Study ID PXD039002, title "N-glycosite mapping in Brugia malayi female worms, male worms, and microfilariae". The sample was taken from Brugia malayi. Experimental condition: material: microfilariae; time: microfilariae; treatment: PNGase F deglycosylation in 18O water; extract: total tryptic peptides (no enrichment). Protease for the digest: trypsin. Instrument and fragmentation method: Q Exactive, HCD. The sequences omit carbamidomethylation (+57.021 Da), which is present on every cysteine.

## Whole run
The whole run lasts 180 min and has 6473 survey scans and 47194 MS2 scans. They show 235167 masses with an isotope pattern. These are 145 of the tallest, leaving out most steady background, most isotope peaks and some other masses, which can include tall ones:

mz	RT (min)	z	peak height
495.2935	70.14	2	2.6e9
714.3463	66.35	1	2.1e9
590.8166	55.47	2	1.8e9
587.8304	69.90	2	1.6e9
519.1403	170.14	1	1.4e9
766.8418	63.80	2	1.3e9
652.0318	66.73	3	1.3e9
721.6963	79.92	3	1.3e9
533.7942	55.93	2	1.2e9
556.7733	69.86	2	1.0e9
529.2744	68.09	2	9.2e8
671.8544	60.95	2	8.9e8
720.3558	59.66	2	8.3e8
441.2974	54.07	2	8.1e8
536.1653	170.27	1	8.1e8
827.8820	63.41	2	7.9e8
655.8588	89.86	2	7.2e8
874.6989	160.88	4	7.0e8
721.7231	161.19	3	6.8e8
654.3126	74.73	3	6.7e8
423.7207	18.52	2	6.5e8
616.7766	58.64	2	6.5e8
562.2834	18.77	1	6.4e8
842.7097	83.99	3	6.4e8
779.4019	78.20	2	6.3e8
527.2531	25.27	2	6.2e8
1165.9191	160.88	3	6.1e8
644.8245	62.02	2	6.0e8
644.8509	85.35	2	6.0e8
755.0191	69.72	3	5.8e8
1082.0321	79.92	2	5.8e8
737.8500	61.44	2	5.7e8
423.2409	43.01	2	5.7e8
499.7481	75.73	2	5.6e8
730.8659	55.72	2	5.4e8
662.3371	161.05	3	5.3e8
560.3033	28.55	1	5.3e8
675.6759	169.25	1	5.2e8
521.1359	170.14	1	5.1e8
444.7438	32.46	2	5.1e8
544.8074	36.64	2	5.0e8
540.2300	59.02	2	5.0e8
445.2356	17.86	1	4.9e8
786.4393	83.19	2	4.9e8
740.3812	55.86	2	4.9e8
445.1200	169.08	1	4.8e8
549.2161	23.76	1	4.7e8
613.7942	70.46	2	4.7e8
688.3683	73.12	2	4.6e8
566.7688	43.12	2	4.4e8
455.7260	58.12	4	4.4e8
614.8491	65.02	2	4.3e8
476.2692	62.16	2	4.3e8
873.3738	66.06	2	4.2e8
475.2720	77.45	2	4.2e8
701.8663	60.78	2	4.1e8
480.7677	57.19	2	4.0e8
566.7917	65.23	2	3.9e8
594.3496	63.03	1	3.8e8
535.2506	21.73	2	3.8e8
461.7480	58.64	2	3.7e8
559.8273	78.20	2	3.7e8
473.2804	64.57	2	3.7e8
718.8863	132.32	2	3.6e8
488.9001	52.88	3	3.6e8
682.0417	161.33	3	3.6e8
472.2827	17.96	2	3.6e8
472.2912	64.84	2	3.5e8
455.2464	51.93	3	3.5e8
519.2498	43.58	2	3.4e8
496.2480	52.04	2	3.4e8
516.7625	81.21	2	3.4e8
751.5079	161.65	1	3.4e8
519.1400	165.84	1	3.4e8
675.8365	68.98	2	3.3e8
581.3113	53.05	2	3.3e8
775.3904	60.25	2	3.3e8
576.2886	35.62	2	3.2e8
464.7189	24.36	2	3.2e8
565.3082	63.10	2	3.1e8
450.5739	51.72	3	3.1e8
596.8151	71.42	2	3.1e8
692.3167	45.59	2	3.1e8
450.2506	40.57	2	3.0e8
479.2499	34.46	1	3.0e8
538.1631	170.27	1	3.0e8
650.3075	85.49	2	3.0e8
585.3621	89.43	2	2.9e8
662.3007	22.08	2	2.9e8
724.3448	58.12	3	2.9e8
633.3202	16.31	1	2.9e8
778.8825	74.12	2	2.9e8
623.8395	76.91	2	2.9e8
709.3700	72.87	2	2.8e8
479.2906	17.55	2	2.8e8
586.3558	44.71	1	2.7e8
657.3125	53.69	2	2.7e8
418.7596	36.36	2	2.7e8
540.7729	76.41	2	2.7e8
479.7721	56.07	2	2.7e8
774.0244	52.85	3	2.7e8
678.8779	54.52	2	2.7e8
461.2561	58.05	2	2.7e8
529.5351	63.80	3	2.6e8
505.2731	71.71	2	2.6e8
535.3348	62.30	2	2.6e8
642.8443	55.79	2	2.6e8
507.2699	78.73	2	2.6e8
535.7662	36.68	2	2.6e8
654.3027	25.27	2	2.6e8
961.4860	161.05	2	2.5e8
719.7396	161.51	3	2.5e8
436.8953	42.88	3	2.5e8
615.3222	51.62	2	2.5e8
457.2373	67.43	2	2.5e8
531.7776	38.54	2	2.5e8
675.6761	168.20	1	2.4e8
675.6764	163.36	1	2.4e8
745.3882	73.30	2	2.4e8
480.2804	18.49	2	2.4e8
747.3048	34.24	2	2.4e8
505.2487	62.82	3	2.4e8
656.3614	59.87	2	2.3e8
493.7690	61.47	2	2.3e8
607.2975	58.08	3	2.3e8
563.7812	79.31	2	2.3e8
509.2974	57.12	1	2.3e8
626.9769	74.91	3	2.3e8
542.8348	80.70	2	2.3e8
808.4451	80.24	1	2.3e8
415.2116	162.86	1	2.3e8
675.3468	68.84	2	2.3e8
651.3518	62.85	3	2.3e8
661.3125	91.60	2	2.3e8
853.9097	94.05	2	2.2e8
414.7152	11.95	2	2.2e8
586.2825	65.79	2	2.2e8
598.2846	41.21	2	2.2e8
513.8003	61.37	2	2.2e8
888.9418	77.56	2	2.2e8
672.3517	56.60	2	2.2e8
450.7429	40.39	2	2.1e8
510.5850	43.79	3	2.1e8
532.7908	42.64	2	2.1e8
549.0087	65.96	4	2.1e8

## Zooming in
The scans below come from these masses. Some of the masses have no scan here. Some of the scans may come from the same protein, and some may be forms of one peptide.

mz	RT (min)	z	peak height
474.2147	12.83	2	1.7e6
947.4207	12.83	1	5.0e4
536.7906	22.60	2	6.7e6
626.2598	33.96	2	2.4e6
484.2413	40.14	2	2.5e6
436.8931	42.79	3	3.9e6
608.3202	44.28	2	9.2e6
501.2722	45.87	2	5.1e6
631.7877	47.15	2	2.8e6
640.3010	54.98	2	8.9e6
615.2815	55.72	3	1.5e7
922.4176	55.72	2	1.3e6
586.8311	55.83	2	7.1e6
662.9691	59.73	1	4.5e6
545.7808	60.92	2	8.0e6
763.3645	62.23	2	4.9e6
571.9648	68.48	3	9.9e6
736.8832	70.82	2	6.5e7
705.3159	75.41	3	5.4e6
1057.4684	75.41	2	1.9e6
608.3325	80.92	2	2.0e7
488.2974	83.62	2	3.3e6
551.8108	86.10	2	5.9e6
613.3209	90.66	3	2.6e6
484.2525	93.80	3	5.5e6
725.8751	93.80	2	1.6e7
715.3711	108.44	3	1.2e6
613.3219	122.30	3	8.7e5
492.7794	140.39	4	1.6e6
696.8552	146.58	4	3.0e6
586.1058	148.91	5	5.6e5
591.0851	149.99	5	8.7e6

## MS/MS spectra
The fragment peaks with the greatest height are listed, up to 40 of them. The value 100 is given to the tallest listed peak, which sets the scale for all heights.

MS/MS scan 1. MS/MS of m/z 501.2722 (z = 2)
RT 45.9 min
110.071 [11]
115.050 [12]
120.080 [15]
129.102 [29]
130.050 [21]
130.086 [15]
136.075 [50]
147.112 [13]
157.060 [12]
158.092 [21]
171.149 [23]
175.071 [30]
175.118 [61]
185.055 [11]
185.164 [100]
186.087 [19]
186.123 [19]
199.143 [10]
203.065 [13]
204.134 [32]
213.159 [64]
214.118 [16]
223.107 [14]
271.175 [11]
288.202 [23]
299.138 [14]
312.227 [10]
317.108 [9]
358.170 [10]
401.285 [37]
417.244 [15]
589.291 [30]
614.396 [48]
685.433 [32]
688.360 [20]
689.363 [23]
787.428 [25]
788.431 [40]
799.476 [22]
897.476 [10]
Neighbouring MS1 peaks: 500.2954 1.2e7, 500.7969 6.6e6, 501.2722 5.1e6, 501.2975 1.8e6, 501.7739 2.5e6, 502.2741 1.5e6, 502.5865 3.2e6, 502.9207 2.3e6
Best candidate: DSNANVLLR (confidence 99%)
Peak identities: 158.092 = y1-NH3; 175.071 = a2; 175.118 = y1; 185.055 = b2-H2O; 203.065 = b2; 271.175 = y2-NH3; 288.202 = y2; 317.108 = b3; 401.285 = y3; 614.396 = y5; 685.433 = y6; 799.476 = y7
Probably co-isolated: LVVVGDGGVGK, 2+, precursor 500.30. Ions: 147.112 = y1; 204.134 = y2; 213.159 = b2; 312.227 = b3; 417.244 = y5; 589.291 = y7; 688.360 = y8; 787.428 = y9

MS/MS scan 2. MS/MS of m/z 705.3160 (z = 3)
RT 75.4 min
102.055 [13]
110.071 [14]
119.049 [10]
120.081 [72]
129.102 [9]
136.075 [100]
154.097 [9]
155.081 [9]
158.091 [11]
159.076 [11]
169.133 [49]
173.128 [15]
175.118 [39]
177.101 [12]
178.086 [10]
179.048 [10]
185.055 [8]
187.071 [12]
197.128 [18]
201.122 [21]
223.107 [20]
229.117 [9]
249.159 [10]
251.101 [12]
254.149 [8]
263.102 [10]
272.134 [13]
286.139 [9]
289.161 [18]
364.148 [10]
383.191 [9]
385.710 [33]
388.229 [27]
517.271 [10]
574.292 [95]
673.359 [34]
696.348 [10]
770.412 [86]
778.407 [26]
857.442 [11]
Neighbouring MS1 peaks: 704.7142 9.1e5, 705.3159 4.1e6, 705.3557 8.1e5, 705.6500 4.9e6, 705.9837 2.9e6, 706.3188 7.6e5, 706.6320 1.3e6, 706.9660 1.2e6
Best candidate: YSGTFDLEDDNSPVGEVNR (confidence 99%)
Peak identities: 102.055 = immonium E; 120.081 = immonium F; 136.075 = immonium Y; 158.091 = y1-NH3; 159.076 = internal-GT; 169.133 = internal-PV-CO; 175.118 = y1; 187.071 = internal-GE; 197.128 = internal-PV; 201.122 = internal-DL-CO; 223.107 = a2; 229.117 = internal-DL; 251.101 = b2; 254.149 = internal-PVG; 263.102 = internal-FD; 272.134 = y2-NH3; 286.139 = internal-VGE; 289.161 = y2; 364.148 = internal-TFD; 383.191 = internal-PVGE; 385.710 = y7^2+; 388.229 = y3; 517.271 = y4; 574.292 = y5; 673.359 = y6; 770.412 = y7; 857.442 = y8

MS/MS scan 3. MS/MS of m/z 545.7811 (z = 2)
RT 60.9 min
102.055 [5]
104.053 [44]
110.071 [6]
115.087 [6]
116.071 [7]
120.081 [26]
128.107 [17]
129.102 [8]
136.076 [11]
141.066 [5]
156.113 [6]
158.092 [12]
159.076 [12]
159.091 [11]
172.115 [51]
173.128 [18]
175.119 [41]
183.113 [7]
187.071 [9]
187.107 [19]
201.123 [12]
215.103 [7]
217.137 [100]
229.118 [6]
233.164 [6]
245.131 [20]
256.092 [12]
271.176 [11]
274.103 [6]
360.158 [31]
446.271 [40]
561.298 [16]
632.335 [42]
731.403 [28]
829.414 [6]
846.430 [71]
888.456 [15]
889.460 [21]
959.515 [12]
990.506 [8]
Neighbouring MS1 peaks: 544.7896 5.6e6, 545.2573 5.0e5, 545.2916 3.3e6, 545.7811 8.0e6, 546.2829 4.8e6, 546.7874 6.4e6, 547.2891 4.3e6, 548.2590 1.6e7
Best candidate: MLDVADSALR (confidence 99%)
Peak identities: 104.053 = immonium M; 141.066 = internal-SA-H2O; 158.092 = y1-NH3; 159.076 = internal-SA; 175.119 = y1; 187.071 = internal-AD; 187.107 = internal-DV-CO; 201.123 = internal-LD-CO; 215.103 = internal-DV; 217.137 = a2; 229.118 = internal-LD; 245.131 = b2; 256.092 = internal-ADS-H2O; 271.176 = y2-NH3; 274.103 = internal-ADS; 360.158 = b3; 446.271 = y4; 561.298 = y5; 632.335 = y6; 731.403 = y7; 846.430 = y8; 959.515 = y9

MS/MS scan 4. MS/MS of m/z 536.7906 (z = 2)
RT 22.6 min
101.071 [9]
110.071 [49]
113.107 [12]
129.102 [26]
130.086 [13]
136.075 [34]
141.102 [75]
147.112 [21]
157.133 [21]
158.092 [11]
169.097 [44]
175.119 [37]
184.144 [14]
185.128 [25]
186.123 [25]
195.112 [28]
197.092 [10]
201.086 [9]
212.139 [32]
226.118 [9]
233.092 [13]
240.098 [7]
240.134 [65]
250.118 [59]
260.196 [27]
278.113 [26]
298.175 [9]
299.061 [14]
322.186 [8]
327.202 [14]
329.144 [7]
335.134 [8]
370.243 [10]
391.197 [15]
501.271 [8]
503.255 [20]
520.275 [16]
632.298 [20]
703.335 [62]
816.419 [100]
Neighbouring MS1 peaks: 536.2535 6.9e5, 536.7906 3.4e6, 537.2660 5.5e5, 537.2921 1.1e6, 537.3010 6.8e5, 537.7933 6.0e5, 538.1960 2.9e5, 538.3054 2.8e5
Best candidate: unidentified

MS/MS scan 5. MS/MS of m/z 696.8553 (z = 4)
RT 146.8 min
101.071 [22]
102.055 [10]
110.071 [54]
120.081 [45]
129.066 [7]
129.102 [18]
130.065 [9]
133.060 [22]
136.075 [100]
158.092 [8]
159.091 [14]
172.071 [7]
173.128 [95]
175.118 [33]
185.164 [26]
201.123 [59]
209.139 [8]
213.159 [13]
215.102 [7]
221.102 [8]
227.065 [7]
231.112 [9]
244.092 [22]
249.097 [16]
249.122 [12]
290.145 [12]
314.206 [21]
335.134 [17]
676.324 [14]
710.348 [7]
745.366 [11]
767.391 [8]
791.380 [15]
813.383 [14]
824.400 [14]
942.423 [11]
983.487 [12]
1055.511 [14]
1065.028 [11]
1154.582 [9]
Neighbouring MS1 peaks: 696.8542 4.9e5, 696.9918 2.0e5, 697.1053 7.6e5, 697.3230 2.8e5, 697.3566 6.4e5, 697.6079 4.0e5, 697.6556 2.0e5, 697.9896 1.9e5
Best candidate: SLIVDQYGNYVIQHVIEHGSLEDR (confidence 99%)
Peak identities: 101.071 = immonium Q; 102.055 = immonium E; 110.071 = immonium H; 136.075 = immonium Y; 158.092 = y1-NH3; 172.071 = internal-GN; 173.128 = a2; 175.118 = y1; 185.164 = internal-IV-CO; 201.123 = b2; 213.159 = internal-IV; 215.102 = internal-VD; 244.092 = internal-DQ; 290.145 = y2; 314.206 = b3; 335.134 = internal-YGN; 676.324 = y6; 710.348 = y12^2+; 791.380 = y20^3+; 813.383 = y7; 824.400 = y21^3+; 942.423 = y8; 983.487 = y17^2+; 1055.511 = y9; 1065.028 = y18^2+; 1154.582 = y10

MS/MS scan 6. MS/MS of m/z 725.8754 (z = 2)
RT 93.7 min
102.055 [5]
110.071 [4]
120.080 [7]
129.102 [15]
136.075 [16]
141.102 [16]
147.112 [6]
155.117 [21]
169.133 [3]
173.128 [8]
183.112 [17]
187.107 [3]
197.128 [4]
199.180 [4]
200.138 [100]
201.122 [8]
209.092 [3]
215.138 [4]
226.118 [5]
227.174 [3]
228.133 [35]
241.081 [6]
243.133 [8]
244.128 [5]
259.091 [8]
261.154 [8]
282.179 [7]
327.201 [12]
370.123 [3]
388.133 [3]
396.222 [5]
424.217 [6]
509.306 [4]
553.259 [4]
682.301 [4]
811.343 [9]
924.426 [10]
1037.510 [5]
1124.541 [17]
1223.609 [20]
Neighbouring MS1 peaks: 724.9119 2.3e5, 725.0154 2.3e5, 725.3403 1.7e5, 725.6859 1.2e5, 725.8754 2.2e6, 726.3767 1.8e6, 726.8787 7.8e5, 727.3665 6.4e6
Best candidate: NIVSLIEEEYNK (confidence 99%)
Peak identities: 102.055 = immonium E; 129.102 = y1-H2O; 136.075 = immonium Y; 147.112 = y1; 173.128 = internal-SL-CO; 183.112 = internal-SL-H2O; 187.107 = internal-VS; 199.180 = internal-LI-CO; 200.138 = a2; 201.122 = internal-SL; 215.138 = internal-IE-CO; 227.174 = internal-LI; 228.133 = b2; 241.081 = internal-EE-H2O; 243.133 = internal-IE; 244.128 = y2-NH3; 259.091 = internal-EE; 261.154 = y2; 327.201 = b3; 370.123 = internal-EEE-H2O; 388.133 = internal-EEE; 396.222 = b4-H2O; 424.217 = y3; 509.306 = b5-H2O; 553.259 = y4; 682.301 = y5; 811.343 = y6; 924.426 = y7; 1037.510 = y8; 1124.541 = y9; 1223.609 = y10

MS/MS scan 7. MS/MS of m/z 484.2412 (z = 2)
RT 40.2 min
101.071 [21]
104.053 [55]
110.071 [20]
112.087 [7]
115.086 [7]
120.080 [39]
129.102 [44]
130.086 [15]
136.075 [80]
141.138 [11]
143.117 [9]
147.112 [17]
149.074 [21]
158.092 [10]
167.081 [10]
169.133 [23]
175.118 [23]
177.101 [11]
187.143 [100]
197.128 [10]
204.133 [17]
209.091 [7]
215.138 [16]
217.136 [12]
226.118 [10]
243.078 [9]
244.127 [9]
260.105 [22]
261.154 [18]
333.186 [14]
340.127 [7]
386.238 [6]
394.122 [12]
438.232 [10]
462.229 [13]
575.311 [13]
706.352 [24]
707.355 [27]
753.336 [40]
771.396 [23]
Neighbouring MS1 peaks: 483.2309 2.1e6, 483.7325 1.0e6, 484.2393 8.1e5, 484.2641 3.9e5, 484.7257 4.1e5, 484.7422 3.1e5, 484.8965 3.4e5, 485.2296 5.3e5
Best candidate: TLDDYVNK (confidence 90%)
Peak identities: 129.102 = y1-H2O; 130.086 = y1-NH3; 136.075 = immonium Y; 147.112 = y1; 187.143 = a2; 197.128 = b2-H2O; 215.138 = b2; 244.127 = y2-NH3; 261.154 = y2; 394.122 = internal-DDY; 753.336 = y6

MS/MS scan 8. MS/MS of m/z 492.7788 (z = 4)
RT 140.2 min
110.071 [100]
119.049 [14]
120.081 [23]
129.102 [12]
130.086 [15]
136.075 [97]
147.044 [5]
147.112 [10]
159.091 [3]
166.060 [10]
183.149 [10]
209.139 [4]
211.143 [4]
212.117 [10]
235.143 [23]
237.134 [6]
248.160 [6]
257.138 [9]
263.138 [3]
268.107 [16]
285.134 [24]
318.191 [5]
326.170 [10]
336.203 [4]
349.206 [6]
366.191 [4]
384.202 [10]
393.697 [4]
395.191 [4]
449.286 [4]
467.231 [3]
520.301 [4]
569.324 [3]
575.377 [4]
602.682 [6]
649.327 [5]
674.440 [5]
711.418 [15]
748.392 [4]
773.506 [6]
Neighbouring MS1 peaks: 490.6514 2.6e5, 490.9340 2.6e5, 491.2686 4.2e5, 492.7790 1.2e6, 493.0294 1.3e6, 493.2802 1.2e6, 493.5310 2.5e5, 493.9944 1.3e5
Best candidate: YVFHPLDSVHVVLITTK (confidence 98%)
Peak identities: 110.071 = immonium H; 120.081 = immonium F; 129.102 = y1-H2O; 130.086 = y1-NH3; 136.075 = immonium Y; 147.112 = y1; 183.149 = internal-PL-CO; 209.139 = internal-VH-CO; 211.143 = internal-PL; 235.143 = a2; 237.134 = internal-VH; 248.160 = y2; 257.138 = internal-FH-CO; 263.138 = b2; 285.134 = internal-FH; 326.170 = internal-PLD; 336.203 = internal-VHV; 349.206 = y3; 384.202 = internal-VFH; 449.286 = internal-HVVL; 520.301 = y14^3+; 569.324 = y15^3+; 575.377 = y5; 649.327 = internal-PLDSVH; 674.440 = y6; 711.418 = y13^2+; 773.506 = y7

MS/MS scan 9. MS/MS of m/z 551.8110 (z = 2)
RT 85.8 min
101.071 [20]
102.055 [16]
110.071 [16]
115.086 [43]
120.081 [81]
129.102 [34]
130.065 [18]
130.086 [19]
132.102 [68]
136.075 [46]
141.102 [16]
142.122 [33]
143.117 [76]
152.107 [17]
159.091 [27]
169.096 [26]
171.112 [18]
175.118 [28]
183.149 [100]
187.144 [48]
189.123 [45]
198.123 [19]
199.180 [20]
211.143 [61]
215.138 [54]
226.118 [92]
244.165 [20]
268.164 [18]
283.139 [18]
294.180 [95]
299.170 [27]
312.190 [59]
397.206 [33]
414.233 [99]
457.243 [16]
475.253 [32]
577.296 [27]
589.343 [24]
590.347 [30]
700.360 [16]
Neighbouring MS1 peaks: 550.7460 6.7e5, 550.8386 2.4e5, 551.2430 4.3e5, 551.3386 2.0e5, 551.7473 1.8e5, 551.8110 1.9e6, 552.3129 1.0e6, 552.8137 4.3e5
Best candidate: LEGLLDAFPK (confidence 60%)
Peak identities: 102.055 = immonium E; 120.081 = immonium F; 129.102 = y1-H2O; 130.086 = y1-NH3; 215.138 = a2; 244.165 = y2; 577.296 = y5

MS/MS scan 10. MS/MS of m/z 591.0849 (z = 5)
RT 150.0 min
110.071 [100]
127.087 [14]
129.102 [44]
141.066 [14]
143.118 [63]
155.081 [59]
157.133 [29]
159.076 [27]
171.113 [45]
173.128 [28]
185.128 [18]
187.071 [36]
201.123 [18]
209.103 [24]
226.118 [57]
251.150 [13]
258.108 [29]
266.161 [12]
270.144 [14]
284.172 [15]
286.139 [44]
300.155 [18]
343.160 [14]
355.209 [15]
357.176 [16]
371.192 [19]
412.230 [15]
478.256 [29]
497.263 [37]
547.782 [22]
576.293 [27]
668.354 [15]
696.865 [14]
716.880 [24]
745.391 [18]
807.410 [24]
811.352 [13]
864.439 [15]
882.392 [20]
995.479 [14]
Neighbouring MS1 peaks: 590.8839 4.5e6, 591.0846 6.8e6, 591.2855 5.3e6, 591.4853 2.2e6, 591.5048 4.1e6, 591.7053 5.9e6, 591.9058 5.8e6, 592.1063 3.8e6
Best candidate: unassigned

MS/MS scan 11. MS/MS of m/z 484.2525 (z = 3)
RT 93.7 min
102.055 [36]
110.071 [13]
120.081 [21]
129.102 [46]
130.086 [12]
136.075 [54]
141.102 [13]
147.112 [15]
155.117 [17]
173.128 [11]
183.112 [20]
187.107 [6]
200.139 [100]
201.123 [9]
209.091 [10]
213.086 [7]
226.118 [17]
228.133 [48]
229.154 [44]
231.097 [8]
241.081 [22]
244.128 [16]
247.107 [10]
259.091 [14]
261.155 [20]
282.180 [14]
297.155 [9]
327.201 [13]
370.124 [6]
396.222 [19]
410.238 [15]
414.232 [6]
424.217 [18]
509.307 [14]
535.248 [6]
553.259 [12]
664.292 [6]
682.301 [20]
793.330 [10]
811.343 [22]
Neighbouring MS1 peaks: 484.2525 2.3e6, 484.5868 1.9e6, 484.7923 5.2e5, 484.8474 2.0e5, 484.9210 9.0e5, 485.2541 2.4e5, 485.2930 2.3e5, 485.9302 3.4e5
The same neutral mass as scan 6, in a different charge state and at about the same time. The peaks in common include scan 6's b2, b3, y1, y2, y3, y4, y5 and y6.
Best candidate: NIVSLIEEEYNK (confidence 99%)
Peak identities: 102.055 = immonium E; 129.102 = y1-H2O; 130.086 = y1-NH3; 136.075 = immonium Y; 147.112 = y1; 173.128 = internal-SL-CO; 183.112 = internal-SL-H2O; 187.107 = internal-VS; 200.139 = a2; 201.123 = internal-SL; 228.133 = b2; 231.097 = internal-EE-CO; 241.081 = internal-EE-H2O; 244.128 = y2-NH3; 259.091 = internal-EE; 261.155 = y2; 327.201 = b3; 396.222 = b4-H2O; 414.232 = b4; 424.217 = y3; 509.307 = b5-H2O; 535.248 = y4-H2O; 553.259 = y4; 664.292 = y5-H2O; 682.301 = y5; 793.330 = y6-H2O; 811.343 = y6

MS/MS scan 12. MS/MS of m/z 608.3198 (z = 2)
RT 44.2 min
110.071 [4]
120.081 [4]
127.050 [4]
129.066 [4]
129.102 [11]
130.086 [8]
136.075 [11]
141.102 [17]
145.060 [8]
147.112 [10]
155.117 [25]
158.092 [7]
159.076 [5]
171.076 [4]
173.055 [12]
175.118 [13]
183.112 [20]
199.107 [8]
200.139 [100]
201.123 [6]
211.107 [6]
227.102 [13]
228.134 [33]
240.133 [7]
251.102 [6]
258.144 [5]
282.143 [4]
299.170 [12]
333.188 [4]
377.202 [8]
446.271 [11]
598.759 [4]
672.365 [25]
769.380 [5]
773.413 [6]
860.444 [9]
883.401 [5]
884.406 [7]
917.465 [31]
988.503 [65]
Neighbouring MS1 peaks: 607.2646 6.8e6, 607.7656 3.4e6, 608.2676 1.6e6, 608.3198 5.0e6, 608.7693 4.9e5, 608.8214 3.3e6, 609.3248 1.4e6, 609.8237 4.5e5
Best candidate: NIAGSTPELGTR (confidence 99%)
Peak identities: 127.050 = internal-GS-H2O; 129.066 = internal-AG; 145.060 = internal-GS; 158.092 = y1-NH3; 159.076 = internal-GT; 175.118 = y1; 199.107 = internal-TP; 200.139 = a2; 211.107 = b2-NH3; 227.102 = internal-PE; 228.134 = b2; 282.143 = b3-NH3; 299.170 = b3; 333.188 = y3; 446.271 = y4; 672.365 = y6; 773.413 = y7; 860.444 = y8; 917.465 = y9; 988.503 = y10

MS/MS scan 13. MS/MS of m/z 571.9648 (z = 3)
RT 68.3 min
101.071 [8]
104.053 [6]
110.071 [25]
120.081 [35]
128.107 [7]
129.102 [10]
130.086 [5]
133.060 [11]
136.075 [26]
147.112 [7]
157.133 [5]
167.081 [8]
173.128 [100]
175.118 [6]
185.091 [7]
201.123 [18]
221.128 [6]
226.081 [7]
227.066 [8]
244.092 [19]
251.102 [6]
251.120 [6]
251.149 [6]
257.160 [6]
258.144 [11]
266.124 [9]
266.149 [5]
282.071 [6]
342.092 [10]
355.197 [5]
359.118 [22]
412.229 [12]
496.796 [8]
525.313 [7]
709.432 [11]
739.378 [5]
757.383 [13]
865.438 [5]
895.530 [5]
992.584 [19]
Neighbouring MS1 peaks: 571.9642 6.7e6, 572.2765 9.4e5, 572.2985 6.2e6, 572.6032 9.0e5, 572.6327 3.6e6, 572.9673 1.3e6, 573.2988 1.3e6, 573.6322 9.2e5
Best candidate: SLDQDYPSVALLHQK (confidence 99%)
Peak identities: 101.071 = immonium Q; 110.071 = immonium H; 129.102 = y1-H2O; 130.086 = y1-NH3; 136.075 = immonium Y; 147.112 = y1; 167.081 = internal-PS-H2O; 173.128 = a2; 185.091 = internal-PS; 201.123 = b2; 244.092 = internal-DQ; 251.149 = internal-LH; 257.160 = y2-H2O; 258.144 = y2-NH3; 266.124 = internal-HQ; 355.197 = internal-PSVA; 359.118 = internal-DQD; 412.229 = y3; 496.796 = y9^2+; 525.313 = y4; 709.432 = y6; 757.383 = y13^2+; 895.530 = y8; 992.584 = y9

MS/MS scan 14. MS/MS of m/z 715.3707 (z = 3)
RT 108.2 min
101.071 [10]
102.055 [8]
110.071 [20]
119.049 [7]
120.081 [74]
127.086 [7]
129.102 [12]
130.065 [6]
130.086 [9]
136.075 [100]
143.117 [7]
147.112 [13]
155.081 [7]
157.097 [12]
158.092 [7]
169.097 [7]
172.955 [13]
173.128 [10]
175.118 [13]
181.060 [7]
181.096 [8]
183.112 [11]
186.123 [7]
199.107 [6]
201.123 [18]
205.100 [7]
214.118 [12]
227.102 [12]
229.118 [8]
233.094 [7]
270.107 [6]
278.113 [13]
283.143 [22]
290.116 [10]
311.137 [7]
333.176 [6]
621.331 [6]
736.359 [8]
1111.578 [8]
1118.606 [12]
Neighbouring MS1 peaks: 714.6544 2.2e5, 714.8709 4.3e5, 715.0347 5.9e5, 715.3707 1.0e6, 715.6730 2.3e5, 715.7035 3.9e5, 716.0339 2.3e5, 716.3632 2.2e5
Best candidate: GGYVEVVNVDPEVFNHLQK with an M+1 precursor (confidence 45%)
Peak identities: 101.071 = immonium Q; 102.055 = immonium E; 110.071 = immonium H; 120.081 = immonium F; 129.102 = y1-H2O; 130.086 = y1-NH3; 136.075 = immonium Y; 147.112 = y1; 186.123 = internal-VN-CO; 199.107 = internal-PE-CO; 201.123 = internal-VE-CO; 214.118 = internal-VN; 227.102 = internal-PE; 229.118 = internal-VE; 278.113 = b3; 1111.578 = y9

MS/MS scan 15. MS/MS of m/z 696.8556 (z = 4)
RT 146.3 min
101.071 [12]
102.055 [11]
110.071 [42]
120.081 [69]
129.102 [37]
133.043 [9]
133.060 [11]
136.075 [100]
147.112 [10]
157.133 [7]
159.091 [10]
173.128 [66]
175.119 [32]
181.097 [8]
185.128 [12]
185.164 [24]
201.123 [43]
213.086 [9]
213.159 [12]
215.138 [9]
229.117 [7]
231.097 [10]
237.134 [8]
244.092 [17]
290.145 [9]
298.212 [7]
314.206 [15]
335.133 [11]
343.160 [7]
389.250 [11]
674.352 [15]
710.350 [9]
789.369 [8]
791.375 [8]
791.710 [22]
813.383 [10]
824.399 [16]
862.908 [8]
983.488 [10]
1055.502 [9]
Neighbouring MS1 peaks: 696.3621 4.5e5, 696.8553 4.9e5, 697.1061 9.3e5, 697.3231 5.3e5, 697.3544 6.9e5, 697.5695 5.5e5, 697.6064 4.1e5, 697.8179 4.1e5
The same precursor as scan 5. The peaks in common include scan 5's y1, y2, y7, y9, y12^2+, y17^2+, y20^3+ and y21^3+.
Best candidate: SLIVDQYGNYVIQHVIEHGSLEDR (confidence 90%)
Peak identities: 101.071 = immonium Q; 102.055 = immonium E; 110.071 = immonium H; 136.075 = immonium Y; 173.128 = a2; 175.119 = y1; 185.164 = internal-IV-CO; 201.123 = b2; 213.159 = internal-IV; 237.134 = internal-HV; 244.092 = internal-DQ; 290.145 = y2; 314.206 = b3; 335.133 = internal-YGN; 343.160 = internal-VDQ; 710.350 = y12^2+; 791.375 = y20^3+; 813.383 = y7; 824.399 = y21^3+; 983.488 = y17^2+; 1055.502 = y9

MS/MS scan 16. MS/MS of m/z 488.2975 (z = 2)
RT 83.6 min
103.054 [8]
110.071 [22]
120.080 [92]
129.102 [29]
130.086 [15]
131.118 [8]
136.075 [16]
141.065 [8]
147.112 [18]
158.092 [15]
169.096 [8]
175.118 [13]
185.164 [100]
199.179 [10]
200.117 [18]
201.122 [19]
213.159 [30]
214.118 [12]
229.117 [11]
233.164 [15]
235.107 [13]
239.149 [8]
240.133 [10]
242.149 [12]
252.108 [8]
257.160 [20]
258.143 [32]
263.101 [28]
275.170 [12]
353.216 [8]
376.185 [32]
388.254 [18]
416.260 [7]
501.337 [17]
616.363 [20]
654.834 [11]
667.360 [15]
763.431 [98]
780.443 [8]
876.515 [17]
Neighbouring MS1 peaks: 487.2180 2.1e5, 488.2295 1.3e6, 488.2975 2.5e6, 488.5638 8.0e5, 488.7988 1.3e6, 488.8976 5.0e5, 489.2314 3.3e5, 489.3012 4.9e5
Best candidate: VLFDILQK (confidence 99%)
Peak identities: 120.080 = immonium F; 129.102 = y1-H2O; 130.086 = y1-NH3; 147.112 = y1; 185.164 = a2; 201.122 = internal-DI-CO; 213.159 = b2; 229.117 = internal-DI; 235.107 = internal-FD-CO; 242.149 = internal-LQ; 257.160 = y2-H2O; 258.143 = y2-NH3; 263.101 = internal-FD; 275.170 = y2; 376.185 = internal-LFD; 388.254 = y3; 501.337 = y4; 616.363 = y5; 763.431 = y6; 876.515 = y7

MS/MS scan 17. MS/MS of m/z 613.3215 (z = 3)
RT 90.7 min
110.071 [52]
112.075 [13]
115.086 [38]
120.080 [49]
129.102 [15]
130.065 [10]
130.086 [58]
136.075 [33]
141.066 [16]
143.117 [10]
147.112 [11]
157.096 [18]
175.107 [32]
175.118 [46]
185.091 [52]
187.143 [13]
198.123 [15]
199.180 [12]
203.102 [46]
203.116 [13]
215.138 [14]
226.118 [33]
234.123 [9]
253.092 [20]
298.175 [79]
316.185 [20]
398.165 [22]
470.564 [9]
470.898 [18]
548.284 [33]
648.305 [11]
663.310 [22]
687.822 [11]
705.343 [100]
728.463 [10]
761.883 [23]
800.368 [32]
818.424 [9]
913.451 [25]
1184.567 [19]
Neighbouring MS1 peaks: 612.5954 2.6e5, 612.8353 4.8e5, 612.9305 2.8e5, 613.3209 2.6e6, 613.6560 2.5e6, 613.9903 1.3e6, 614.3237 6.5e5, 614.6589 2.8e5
Best candidate: TTILPQGDVLHDMLER (confidence 99%)
Peak identities: 110.071 = immonium H; 175.107 = a2; 175.118 = y1; 185.091 = b2-H2O; 187.143 = internal-TI-CO; 198.123 = internal-PQ-CO; 203.102 = b2; 215.138 = internal-TI; 226.118 = internal-PQ; 253.092 = internal-HD; 298.175 = b3-H2O; 316.185 = b3; 398.165 = internal-PQGD; 548.284 = y4; 648.305 = y11-NH3^2+; 663.310 = y5; 705.343 = y12^2+; 761.883 = y13^2+; 800.368 = y6; 818.424 = y14^2+; 913.451 = y7; 1184.567 = y10

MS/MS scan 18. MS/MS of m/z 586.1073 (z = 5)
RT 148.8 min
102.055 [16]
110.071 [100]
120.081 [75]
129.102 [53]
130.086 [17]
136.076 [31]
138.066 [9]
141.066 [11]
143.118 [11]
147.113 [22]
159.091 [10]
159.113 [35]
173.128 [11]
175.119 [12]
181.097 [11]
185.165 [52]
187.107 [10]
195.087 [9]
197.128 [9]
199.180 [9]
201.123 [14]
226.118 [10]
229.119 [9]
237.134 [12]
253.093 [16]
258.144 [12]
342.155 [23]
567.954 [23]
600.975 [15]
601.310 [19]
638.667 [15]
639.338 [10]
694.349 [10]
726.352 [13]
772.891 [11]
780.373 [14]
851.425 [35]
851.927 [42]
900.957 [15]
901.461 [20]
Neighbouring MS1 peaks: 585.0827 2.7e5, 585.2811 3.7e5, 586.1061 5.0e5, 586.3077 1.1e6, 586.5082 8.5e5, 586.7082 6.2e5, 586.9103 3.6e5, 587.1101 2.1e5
Best candidate: FGHVN[+0.9840]GLTSVLVGTGVHDLNKVEEFEK (confidence 70%); FGHVNGLTSVLVGTGVHDLNKVEEFEK with an M+1 precursor (confidence 15%)
Deamidation and a 13C precursor both add about 1 Da.
Peak identities (first sequence): 102.055 = immonium E; 110.071 = immonium H; 120.081 = immonium F; 129.102 = y1-H2O; 130.086 = y1-NH3; 147.113 = y1; 159.113 = internal-SV-CO; 187.107 = internal-SV; 195.087 = internal-GH; 201.123 = internal-DL-CO; 229.119 = internal-DL; 237.134 = internal-HV; 253.093 = internal-HD; 258.144 = y2-H2O; 342.155 = b3; 567.954 = y15^3+; 600.975 = y16^3+; 601.310 = y16^3+ isotope; 638.667 = y17^3+; 694.349 = y11^2+; 726.352 = b7; 780.373 = y6; 851.425 = y15^2+; 851.927 = y15^2+ isotope; 900.957 = y16^2+; 901.461 = y16^2+ isotope

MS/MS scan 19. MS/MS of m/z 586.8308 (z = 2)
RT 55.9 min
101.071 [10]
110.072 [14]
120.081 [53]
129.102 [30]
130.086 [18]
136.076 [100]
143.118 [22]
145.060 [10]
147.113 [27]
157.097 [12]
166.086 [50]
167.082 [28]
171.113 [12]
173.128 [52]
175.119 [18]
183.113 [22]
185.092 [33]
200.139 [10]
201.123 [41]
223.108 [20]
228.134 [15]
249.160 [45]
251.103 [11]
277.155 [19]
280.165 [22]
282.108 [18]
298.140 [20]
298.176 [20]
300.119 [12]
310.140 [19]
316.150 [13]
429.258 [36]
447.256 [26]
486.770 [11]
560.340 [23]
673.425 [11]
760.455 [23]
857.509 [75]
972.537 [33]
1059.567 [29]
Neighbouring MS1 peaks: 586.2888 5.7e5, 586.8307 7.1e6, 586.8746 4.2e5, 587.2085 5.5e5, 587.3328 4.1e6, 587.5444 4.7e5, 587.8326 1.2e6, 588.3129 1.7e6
Best candidate: ISDPSLINSVK (confidence 99%)
Peak identities: 129.102 = y1-H2O; 130.086 = y1-NH3; 147.113 = y1; 157.097 = internal-PS-CO; 167.082 = internal-PS-H2O; 173.128 = a2; 183.113 = b2-H2O; 185.092 = internal-PS; 200.139 = internal-IN-CO; 201.123 = b2; 228.134 = internal-IN; 280.165 = internal-PSL-H2O; 282.108 = internal-SDP-H2O; 298.140 = b3-H2O; 298.176 = internal-PSL; 300.119 = internal-SDP; 316.150 = b3; 429.258 = y8^2+; 447.256 = y4; 486.770 = y9^2+; 560.340 = y5; 673.425 = y6; 760.455 = y7; 857.509 = y8; 972.537 = y9; 1059.567 = y10

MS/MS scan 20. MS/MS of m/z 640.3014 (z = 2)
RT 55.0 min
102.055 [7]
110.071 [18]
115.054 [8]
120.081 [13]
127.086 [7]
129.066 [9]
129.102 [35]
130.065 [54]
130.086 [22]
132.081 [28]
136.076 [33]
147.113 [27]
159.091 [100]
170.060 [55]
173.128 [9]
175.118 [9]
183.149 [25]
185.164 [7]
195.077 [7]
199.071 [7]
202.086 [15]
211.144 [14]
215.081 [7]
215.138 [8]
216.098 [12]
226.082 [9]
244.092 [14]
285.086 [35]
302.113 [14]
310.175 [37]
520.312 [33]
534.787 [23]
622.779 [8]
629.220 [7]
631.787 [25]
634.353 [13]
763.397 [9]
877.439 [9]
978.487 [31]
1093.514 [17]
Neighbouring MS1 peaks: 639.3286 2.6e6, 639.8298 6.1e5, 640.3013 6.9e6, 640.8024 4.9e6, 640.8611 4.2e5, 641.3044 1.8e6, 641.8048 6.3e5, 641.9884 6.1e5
Best candidate: WDTNENPIYK (confidence 99%)
Peak identities: 102.055 = immonium E; 129.102 = y1-H2O; 130.086 = y1-NH3; 136.076 = immonium Y; 147.113 = y1; 159.091 = immonium W; 183.149 = internal-PI-CO; 211.144 = internal-PI; 216.098 = internal-TN; 226.082 = internal-NE-H2O; 244.092 = internal-NE; 302.113 = b2; 310.175 = y2; 520.312 = y4; 629.220 = b5-NH3; 631.787 = precursor-NH3^2+; 634.353 = y5; 763.397 = y6; 877.439 = y7; 978.487 = y8; 1093.514 = y9

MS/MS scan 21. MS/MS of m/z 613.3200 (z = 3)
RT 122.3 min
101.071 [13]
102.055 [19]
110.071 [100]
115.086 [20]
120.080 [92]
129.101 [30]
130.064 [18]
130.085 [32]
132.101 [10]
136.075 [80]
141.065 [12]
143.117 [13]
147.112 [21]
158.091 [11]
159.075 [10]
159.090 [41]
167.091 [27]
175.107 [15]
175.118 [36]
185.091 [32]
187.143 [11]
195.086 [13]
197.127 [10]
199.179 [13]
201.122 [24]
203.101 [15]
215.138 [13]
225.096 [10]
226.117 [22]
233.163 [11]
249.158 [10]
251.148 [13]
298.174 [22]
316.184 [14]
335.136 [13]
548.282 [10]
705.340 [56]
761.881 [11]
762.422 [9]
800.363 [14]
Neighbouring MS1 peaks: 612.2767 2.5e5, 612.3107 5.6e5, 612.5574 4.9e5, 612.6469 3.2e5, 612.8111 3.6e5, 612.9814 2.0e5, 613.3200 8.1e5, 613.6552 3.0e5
Same precursor as scan 17, but 32 min later. Recurring here: scan 17's b2, b3, y1, y4, y6, y12^2+ and y13^2+.
Best candidate: TTILPQGDVLHDMLER (confidence 90%)
Peak identities: 101.071 = immonium Q; 102.055 = immonium E; 110.071 = immonium H; 158.091 = y1-NH3; 175.107 = a2; 175.118 = y1; 185.091 = b2-H2O; 203.101 = b2; 298.174 = b3-H2O; 316.184 = b3; 548.282 = y4; 705.340 = y12^2+; 761.881 = y13^2+; 800.363 = y6

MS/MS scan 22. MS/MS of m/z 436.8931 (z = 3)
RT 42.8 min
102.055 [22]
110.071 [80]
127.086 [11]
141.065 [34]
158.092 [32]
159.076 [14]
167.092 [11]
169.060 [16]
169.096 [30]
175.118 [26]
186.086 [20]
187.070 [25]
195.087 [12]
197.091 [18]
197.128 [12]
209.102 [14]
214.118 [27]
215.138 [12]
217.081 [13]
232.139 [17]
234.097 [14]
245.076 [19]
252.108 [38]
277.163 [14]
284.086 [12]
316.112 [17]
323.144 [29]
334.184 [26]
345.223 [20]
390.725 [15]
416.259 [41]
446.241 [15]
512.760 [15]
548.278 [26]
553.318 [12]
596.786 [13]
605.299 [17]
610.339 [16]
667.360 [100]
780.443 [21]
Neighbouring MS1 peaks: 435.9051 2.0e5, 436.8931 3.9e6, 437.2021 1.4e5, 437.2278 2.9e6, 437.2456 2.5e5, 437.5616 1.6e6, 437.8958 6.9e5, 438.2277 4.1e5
Best candidate: NVPLWHCAVGR (confidence 55%)
Peak identities: 110.071 = immonium H; 158.092 = y1-NH3; 175.118 = y1; 197.091 = b2-NH3; 214.118 = b2; 232.139 = y2; 548.278 = y9^2+

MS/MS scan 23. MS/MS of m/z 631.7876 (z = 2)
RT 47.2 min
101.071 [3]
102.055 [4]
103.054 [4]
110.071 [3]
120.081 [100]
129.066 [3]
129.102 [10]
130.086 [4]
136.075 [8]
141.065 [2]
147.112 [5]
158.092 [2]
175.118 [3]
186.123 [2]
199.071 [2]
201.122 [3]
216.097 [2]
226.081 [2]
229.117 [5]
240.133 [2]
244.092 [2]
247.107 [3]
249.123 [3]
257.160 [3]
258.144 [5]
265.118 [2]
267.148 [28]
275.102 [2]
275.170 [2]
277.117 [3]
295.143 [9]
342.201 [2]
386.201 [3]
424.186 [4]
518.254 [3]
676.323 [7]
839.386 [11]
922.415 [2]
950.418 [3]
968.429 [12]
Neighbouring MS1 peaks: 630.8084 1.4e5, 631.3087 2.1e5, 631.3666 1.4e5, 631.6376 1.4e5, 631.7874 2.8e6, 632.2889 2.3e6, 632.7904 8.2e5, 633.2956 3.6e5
Best candidate: FFEYGTNEQK (confidence 99%)
Peak identities: 101.071 = immonium Q; 102.055 = immonium E; 120.081 = immonium F; 129.102 = y1-H2O; 130.086 = y1-NH3; 136.075 = immonium Y; 147.112 = y1; 216.097 = internal-TN; 226.081 = internal-NE-H2O; 244.092 = internal-NE; 249.123 = internal-FE-CO; 257.160 = y2-H2O; 258.144 = y2-NH3; 267.148 = a2; 275.170 = y2; 277.117 = internal-FE; 295.143 = b2; 386.201 = y3-H2O; 424.186 = b3; 518.254 = y4; 676.323 = y6; 839.386 = y7; 950.418 = y8-H2O; 968.429 = y8

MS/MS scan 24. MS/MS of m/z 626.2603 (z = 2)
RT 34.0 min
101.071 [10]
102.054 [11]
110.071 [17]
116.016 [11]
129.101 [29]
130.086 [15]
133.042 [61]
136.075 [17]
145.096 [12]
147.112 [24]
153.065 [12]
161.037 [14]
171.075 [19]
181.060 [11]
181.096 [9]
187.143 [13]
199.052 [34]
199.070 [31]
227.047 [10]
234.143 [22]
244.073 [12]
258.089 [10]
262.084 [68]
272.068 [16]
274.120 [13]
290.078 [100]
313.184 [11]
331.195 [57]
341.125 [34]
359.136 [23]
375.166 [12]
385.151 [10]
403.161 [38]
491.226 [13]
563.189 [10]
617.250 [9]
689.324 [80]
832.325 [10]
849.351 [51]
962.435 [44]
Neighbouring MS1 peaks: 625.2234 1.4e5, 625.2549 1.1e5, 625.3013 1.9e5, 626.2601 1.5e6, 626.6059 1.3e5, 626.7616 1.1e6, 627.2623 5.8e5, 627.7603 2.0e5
Best candidate: CEICPTCPSK (confidence 99%)
Peak identities: 102.054 = immonium E; 129.101 = y1-H2O; 130.086 = y1-NH3; 133.042 = a1; 147.112 = y1; 234.143 = y2; 258.089 = internal-CP; 262.084 = a2; 272.068 = b2-H2O; 274.120 = internal-IC; 290.078 = b2; 313.184 = y3-H2O; 331.195 = y3; 341.125 = internal-CPT-H2O; 359.136 = internal-CPT; 375.166 = a3; 385.151 = b3-H2O; 403.161 = b3; 491.226 = y4; 563.189 = b4; 617.250 = precursor-H2O^2+; 689.324 = y6; 832.325 = y7-NH3; 849.351 = y7; 962.435 = y8

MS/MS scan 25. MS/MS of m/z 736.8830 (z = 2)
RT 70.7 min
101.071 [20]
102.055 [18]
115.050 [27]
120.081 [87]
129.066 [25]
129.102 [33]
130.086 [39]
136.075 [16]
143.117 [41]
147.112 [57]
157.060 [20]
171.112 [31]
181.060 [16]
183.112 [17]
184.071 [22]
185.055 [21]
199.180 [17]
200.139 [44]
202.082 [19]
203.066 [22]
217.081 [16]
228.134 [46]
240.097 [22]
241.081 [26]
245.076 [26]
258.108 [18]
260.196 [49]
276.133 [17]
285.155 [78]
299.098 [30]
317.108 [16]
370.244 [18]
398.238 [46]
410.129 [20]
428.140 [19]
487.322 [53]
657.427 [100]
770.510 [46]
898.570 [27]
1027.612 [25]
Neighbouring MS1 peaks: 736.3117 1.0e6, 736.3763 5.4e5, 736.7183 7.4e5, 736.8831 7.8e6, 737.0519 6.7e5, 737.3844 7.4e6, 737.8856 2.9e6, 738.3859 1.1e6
Best candidate: unidentified

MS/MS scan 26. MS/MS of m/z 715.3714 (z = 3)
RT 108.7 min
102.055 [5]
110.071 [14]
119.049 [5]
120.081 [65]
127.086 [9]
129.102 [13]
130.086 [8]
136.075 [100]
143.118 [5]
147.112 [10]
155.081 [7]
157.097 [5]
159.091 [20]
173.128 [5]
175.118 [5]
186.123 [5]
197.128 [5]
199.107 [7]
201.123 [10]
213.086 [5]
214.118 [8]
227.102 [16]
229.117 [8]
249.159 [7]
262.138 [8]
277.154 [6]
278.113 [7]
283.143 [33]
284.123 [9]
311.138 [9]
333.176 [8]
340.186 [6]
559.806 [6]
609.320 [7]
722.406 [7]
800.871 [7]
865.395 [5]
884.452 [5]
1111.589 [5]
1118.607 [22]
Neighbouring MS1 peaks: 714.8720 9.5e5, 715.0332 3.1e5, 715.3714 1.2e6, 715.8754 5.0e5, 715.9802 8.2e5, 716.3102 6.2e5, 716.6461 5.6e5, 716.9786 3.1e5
Best candidate: GGYVEVVNVDPEVFNHLQK with an M+1 precursor (confidence 40%); NVDLNHINGFKTTKEQSAK (confidence 5%); GGYVEVVN[+0.9840]VDPEVFNHLQK (confidence 5%)
Peak identities (first sequence): 102.055 = immonium E; 110.071 = immonium H; 120.081 = immonium F; 129.102 = y1-H2O; 130.086 = y1-NH3; 136.075 = immonium Y; 147.112 = y1; 186.123 = internal-VN-CO; 199.107 = internal-PE-CO; 201.123 = internal-VE-CO; 213.086 = internal-DP; 214.118 = internal-VN; 227.102 = internal-PE; 229.117 = internal-VE; 278.113 = b3; 1111.589 = y9

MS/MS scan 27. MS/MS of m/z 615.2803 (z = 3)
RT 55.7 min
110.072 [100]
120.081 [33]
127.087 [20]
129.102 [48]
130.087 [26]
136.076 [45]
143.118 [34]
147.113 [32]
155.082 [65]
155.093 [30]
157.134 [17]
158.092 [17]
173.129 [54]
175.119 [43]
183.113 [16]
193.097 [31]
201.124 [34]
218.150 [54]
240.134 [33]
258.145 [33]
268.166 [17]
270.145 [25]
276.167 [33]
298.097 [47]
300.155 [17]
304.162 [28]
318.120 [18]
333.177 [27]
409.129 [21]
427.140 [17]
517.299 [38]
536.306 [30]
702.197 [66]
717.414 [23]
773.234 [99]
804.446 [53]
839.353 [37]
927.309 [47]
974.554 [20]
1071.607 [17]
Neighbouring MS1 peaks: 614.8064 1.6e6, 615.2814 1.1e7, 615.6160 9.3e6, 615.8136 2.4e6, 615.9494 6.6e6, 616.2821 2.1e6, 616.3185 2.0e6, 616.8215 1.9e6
Best candidate: HCECDAPGLSTVALDAK (confidence 99%)
Peak identities: 110.072 = immonium H; 127.087 = internal-PG-CO; 129.102 = y1-H2O; 130.087 = y1-NH3; 147.113 = y1; 155.082 = internal-PG; 201.124 = y2-NH3; 218.150 = y2; 240.134 = internal-GLS-H2O; 258.145 = internal-GLS; 268.166 = internal-PGL; 298.097 = b2; 300.155 = internal-ALD; 333.177 = y3; 409.129 = b3-H2O; 427.140 = b3; 517.299 = y5; 536.306 = y11^2+; 702.197 = b5; 717.414 = y7; 773.234 = b6; 804.446 = y8; 927.309 = b8; 974.554 = y10; 1071.607 = y11

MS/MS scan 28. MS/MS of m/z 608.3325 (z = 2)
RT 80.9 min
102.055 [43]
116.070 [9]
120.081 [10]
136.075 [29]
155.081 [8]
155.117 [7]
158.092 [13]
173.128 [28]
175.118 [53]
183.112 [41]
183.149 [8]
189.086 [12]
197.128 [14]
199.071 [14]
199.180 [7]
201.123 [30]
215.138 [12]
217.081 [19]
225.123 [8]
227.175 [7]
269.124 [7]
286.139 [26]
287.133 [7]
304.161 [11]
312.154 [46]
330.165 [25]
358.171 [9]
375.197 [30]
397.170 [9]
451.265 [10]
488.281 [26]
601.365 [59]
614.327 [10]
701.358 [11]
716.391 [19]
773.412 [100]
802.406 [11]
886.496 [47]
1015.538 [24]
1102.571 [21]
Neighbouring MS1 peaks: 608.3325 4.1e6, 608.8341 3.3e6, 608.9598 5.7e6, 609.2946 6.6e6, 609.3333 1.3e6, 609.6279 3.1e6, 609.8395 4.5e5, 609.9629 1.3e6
Best candidate: LSELGDLLAER (confidence 99%)
Peak identities: 102.055 = immonium E; 158.092 = y1-NH3; 173.128 = a2; 175.118 = y1; 183.112 = b2-H2O; 189.086 = internal-SE-CO; 199.071 = internal-SE-H2O; 199.180 = internal-LL-CO; 201.123 = b2; 217.081 = internal-SE; 227.175 = internal-LL; 286.139 = internal-LGD; 287.133 = y2-NH3; 304.161 = y2; 312.154 = b3-H2O; 330.165 = b3; 358.171 = y3-NH3; 375.197 = y3; 488.281 = y4; 601.365 = y5; 716.391 = y6; 773.412 = y7; 886.496 = y8; 1015.538 = y9; 1102.571 = y10

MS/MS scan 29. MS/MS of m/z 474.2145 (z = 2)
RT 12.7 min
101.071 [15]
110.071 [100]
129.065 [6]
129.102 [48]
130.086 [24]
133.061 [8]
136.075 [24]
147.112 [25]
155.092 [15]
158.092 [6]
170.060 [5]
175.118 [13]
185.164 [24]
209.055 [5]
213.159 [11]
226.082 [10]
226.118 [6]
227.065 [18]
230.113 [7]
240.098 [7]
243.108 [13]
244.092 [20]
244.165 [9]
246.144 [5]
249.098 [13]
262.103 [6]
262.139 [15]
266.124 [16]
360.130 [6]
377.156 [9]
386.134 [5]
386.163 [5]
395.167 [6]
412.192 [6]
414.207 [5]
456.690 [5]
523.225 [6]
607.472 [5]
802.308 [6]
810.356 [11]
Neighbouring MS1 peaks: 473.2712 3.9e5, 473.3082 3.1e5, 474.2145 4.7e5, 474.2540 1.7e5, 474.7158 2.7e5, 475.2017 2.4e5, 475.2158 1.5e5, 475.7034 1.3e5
Best candidate: HQEQYDK (confidence 99%)
Peak identities: 101.071 = immonium Q; 110.071 = immonium H; 129.102 = y1-H2O; 130.086 = y1-NH3; 136.075 = immonium Y; 147.112 = y1; 249.098 = b2-NH3; 262.139 = y2; 266.124 = b2; 377.156 = b3-H2O; 386.163 = internal-QEQ; 395.167 = b3; 523.225 = b4; 810.356 = y6

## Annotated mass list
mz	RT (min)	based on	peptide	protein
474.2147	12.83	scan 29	HQEQYDK	bma-nsy-4
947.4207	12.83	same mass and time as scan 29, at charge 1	HQEQYDK	bma-nsy-4
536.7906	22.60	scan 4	not assigned	-
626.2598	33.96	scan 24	CEICPTCPSK	bma-pat-3
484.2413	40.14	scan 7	TLDDYVNK	Bm4759 (A0A0K0JG16)
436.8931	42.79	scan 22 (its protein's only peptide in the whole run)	NVPLWHCAVGR (uncertain)	Bm10330 (A0A0K0IMW2), if the peptide is right (rests on one peptide)
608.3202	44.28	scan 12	NIAGSTPELGTR	bma-nsy-4
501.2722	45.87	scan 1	DSNANVLLR	bma-nsy-4
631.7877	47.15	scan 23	FFEYGTNEQK	Bma-puf-9
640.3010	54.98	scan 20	WDTNENPIYK	bma-pat-3
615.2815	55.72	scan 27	HCECDAPGLSTVALDAK	bma-pat-3
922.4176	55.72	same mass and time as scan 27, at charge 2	HCECDAPGLSTVALDAK	bma-pat-3
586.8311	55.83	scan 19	ISDPSLINSVK	alanine transaminase (A0A4E9FLG7)
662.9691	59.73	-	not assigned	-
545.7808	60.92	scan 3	MLDVADSALR	Bma-puf-9
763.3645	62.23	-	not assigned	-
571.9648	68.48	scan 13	SLDQDYPSVALLHQK	bma-pat-3
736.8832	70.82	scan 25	not assigned	-
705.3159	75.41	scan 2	YSGTFDLEDDNSPVGEVNR	bma-nsy-4
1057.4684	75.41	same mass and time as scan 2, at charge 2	YSGTFDLEDDNSPVGEVNR	bma-nsy-4
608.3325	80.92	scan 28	LSELGDLLAER	bma-pat-3
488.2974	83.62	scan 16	VLFDILQK	Bm4759 (A0A0K0JG16)
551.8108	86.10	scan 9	LEGLLDAFPK (uncertain)	bma-copd-1, if the peptide is right
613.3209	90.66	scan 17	TTILPQGDVLHDMLER	alanine transaminase (A0A4E9FLG7)
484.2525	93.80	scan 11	NIVSLIEEEYNK	bma-pat-3
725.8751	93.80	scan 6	NIVSLIEEEYNK	bma-pat-3
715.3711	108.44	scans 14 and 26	GGYVEVVNVDPEVFNHLQK with an M+1 precursor (only a guess)	alanine transaminase (A0A4E9FLG7), if the peptide is right
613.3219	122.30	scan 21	TTILPQGDVLHDMLER	alanine transaminase (A0A4E9FLG7)
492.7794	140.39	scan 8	YVFHPLDSVHVVLITTK	bma-copd-1
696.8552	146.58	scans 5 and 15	SLIVDQYGNYVIQHVIEHGSLEDR	Bma-puf-9
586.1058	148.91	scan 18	FGHVN[+0.9840]GLTSVLVGTGVHDLNKVEEFEK (uncertain)	Bm4759 (A0A0K0JG16)
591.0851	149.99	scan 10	not assigned	-

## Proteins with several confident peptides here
- Scans 1, 2, 12 and 29: 4 peptides of BMA-NSY-4 (bma-nsy-4, A0A0K0JN50). These scans cover residues 63-71, 91-109 and 272-290 of its 309 residues.
- Scans 3, 5, 15 and 23: 3 peptides of BMA-PUF-9 (Bma-puf-9, A0A0H5SHI1). These scans cover residues 439-448, 574-597 and 667-676 of its 730 residues.
- Scans 6, 11, 13, 20, 24, 27 and 28: 6 peptides of Integrin beta (bma-pat-3, A0A0K0JT35). These scans cover residues 178-188, 327-341, 384-395, 516-532, 651-660 and 791-800 of its 820 residues.
- Scans 7, 16 and 18: 3 peptides of Bm4759 (Bm4759, A0A0K0JG16). These scans cover residues 61-68, 251-277 and 294-301 of its 301 residues.
- Scans 17, 19 and 21: 2 peptides of alanine transaminase (Bm9838, A0A4E9FLG7). These scans cover residues 135-145 and 514-529 of its 542 residues. Scans 14 and 26 may belong here too.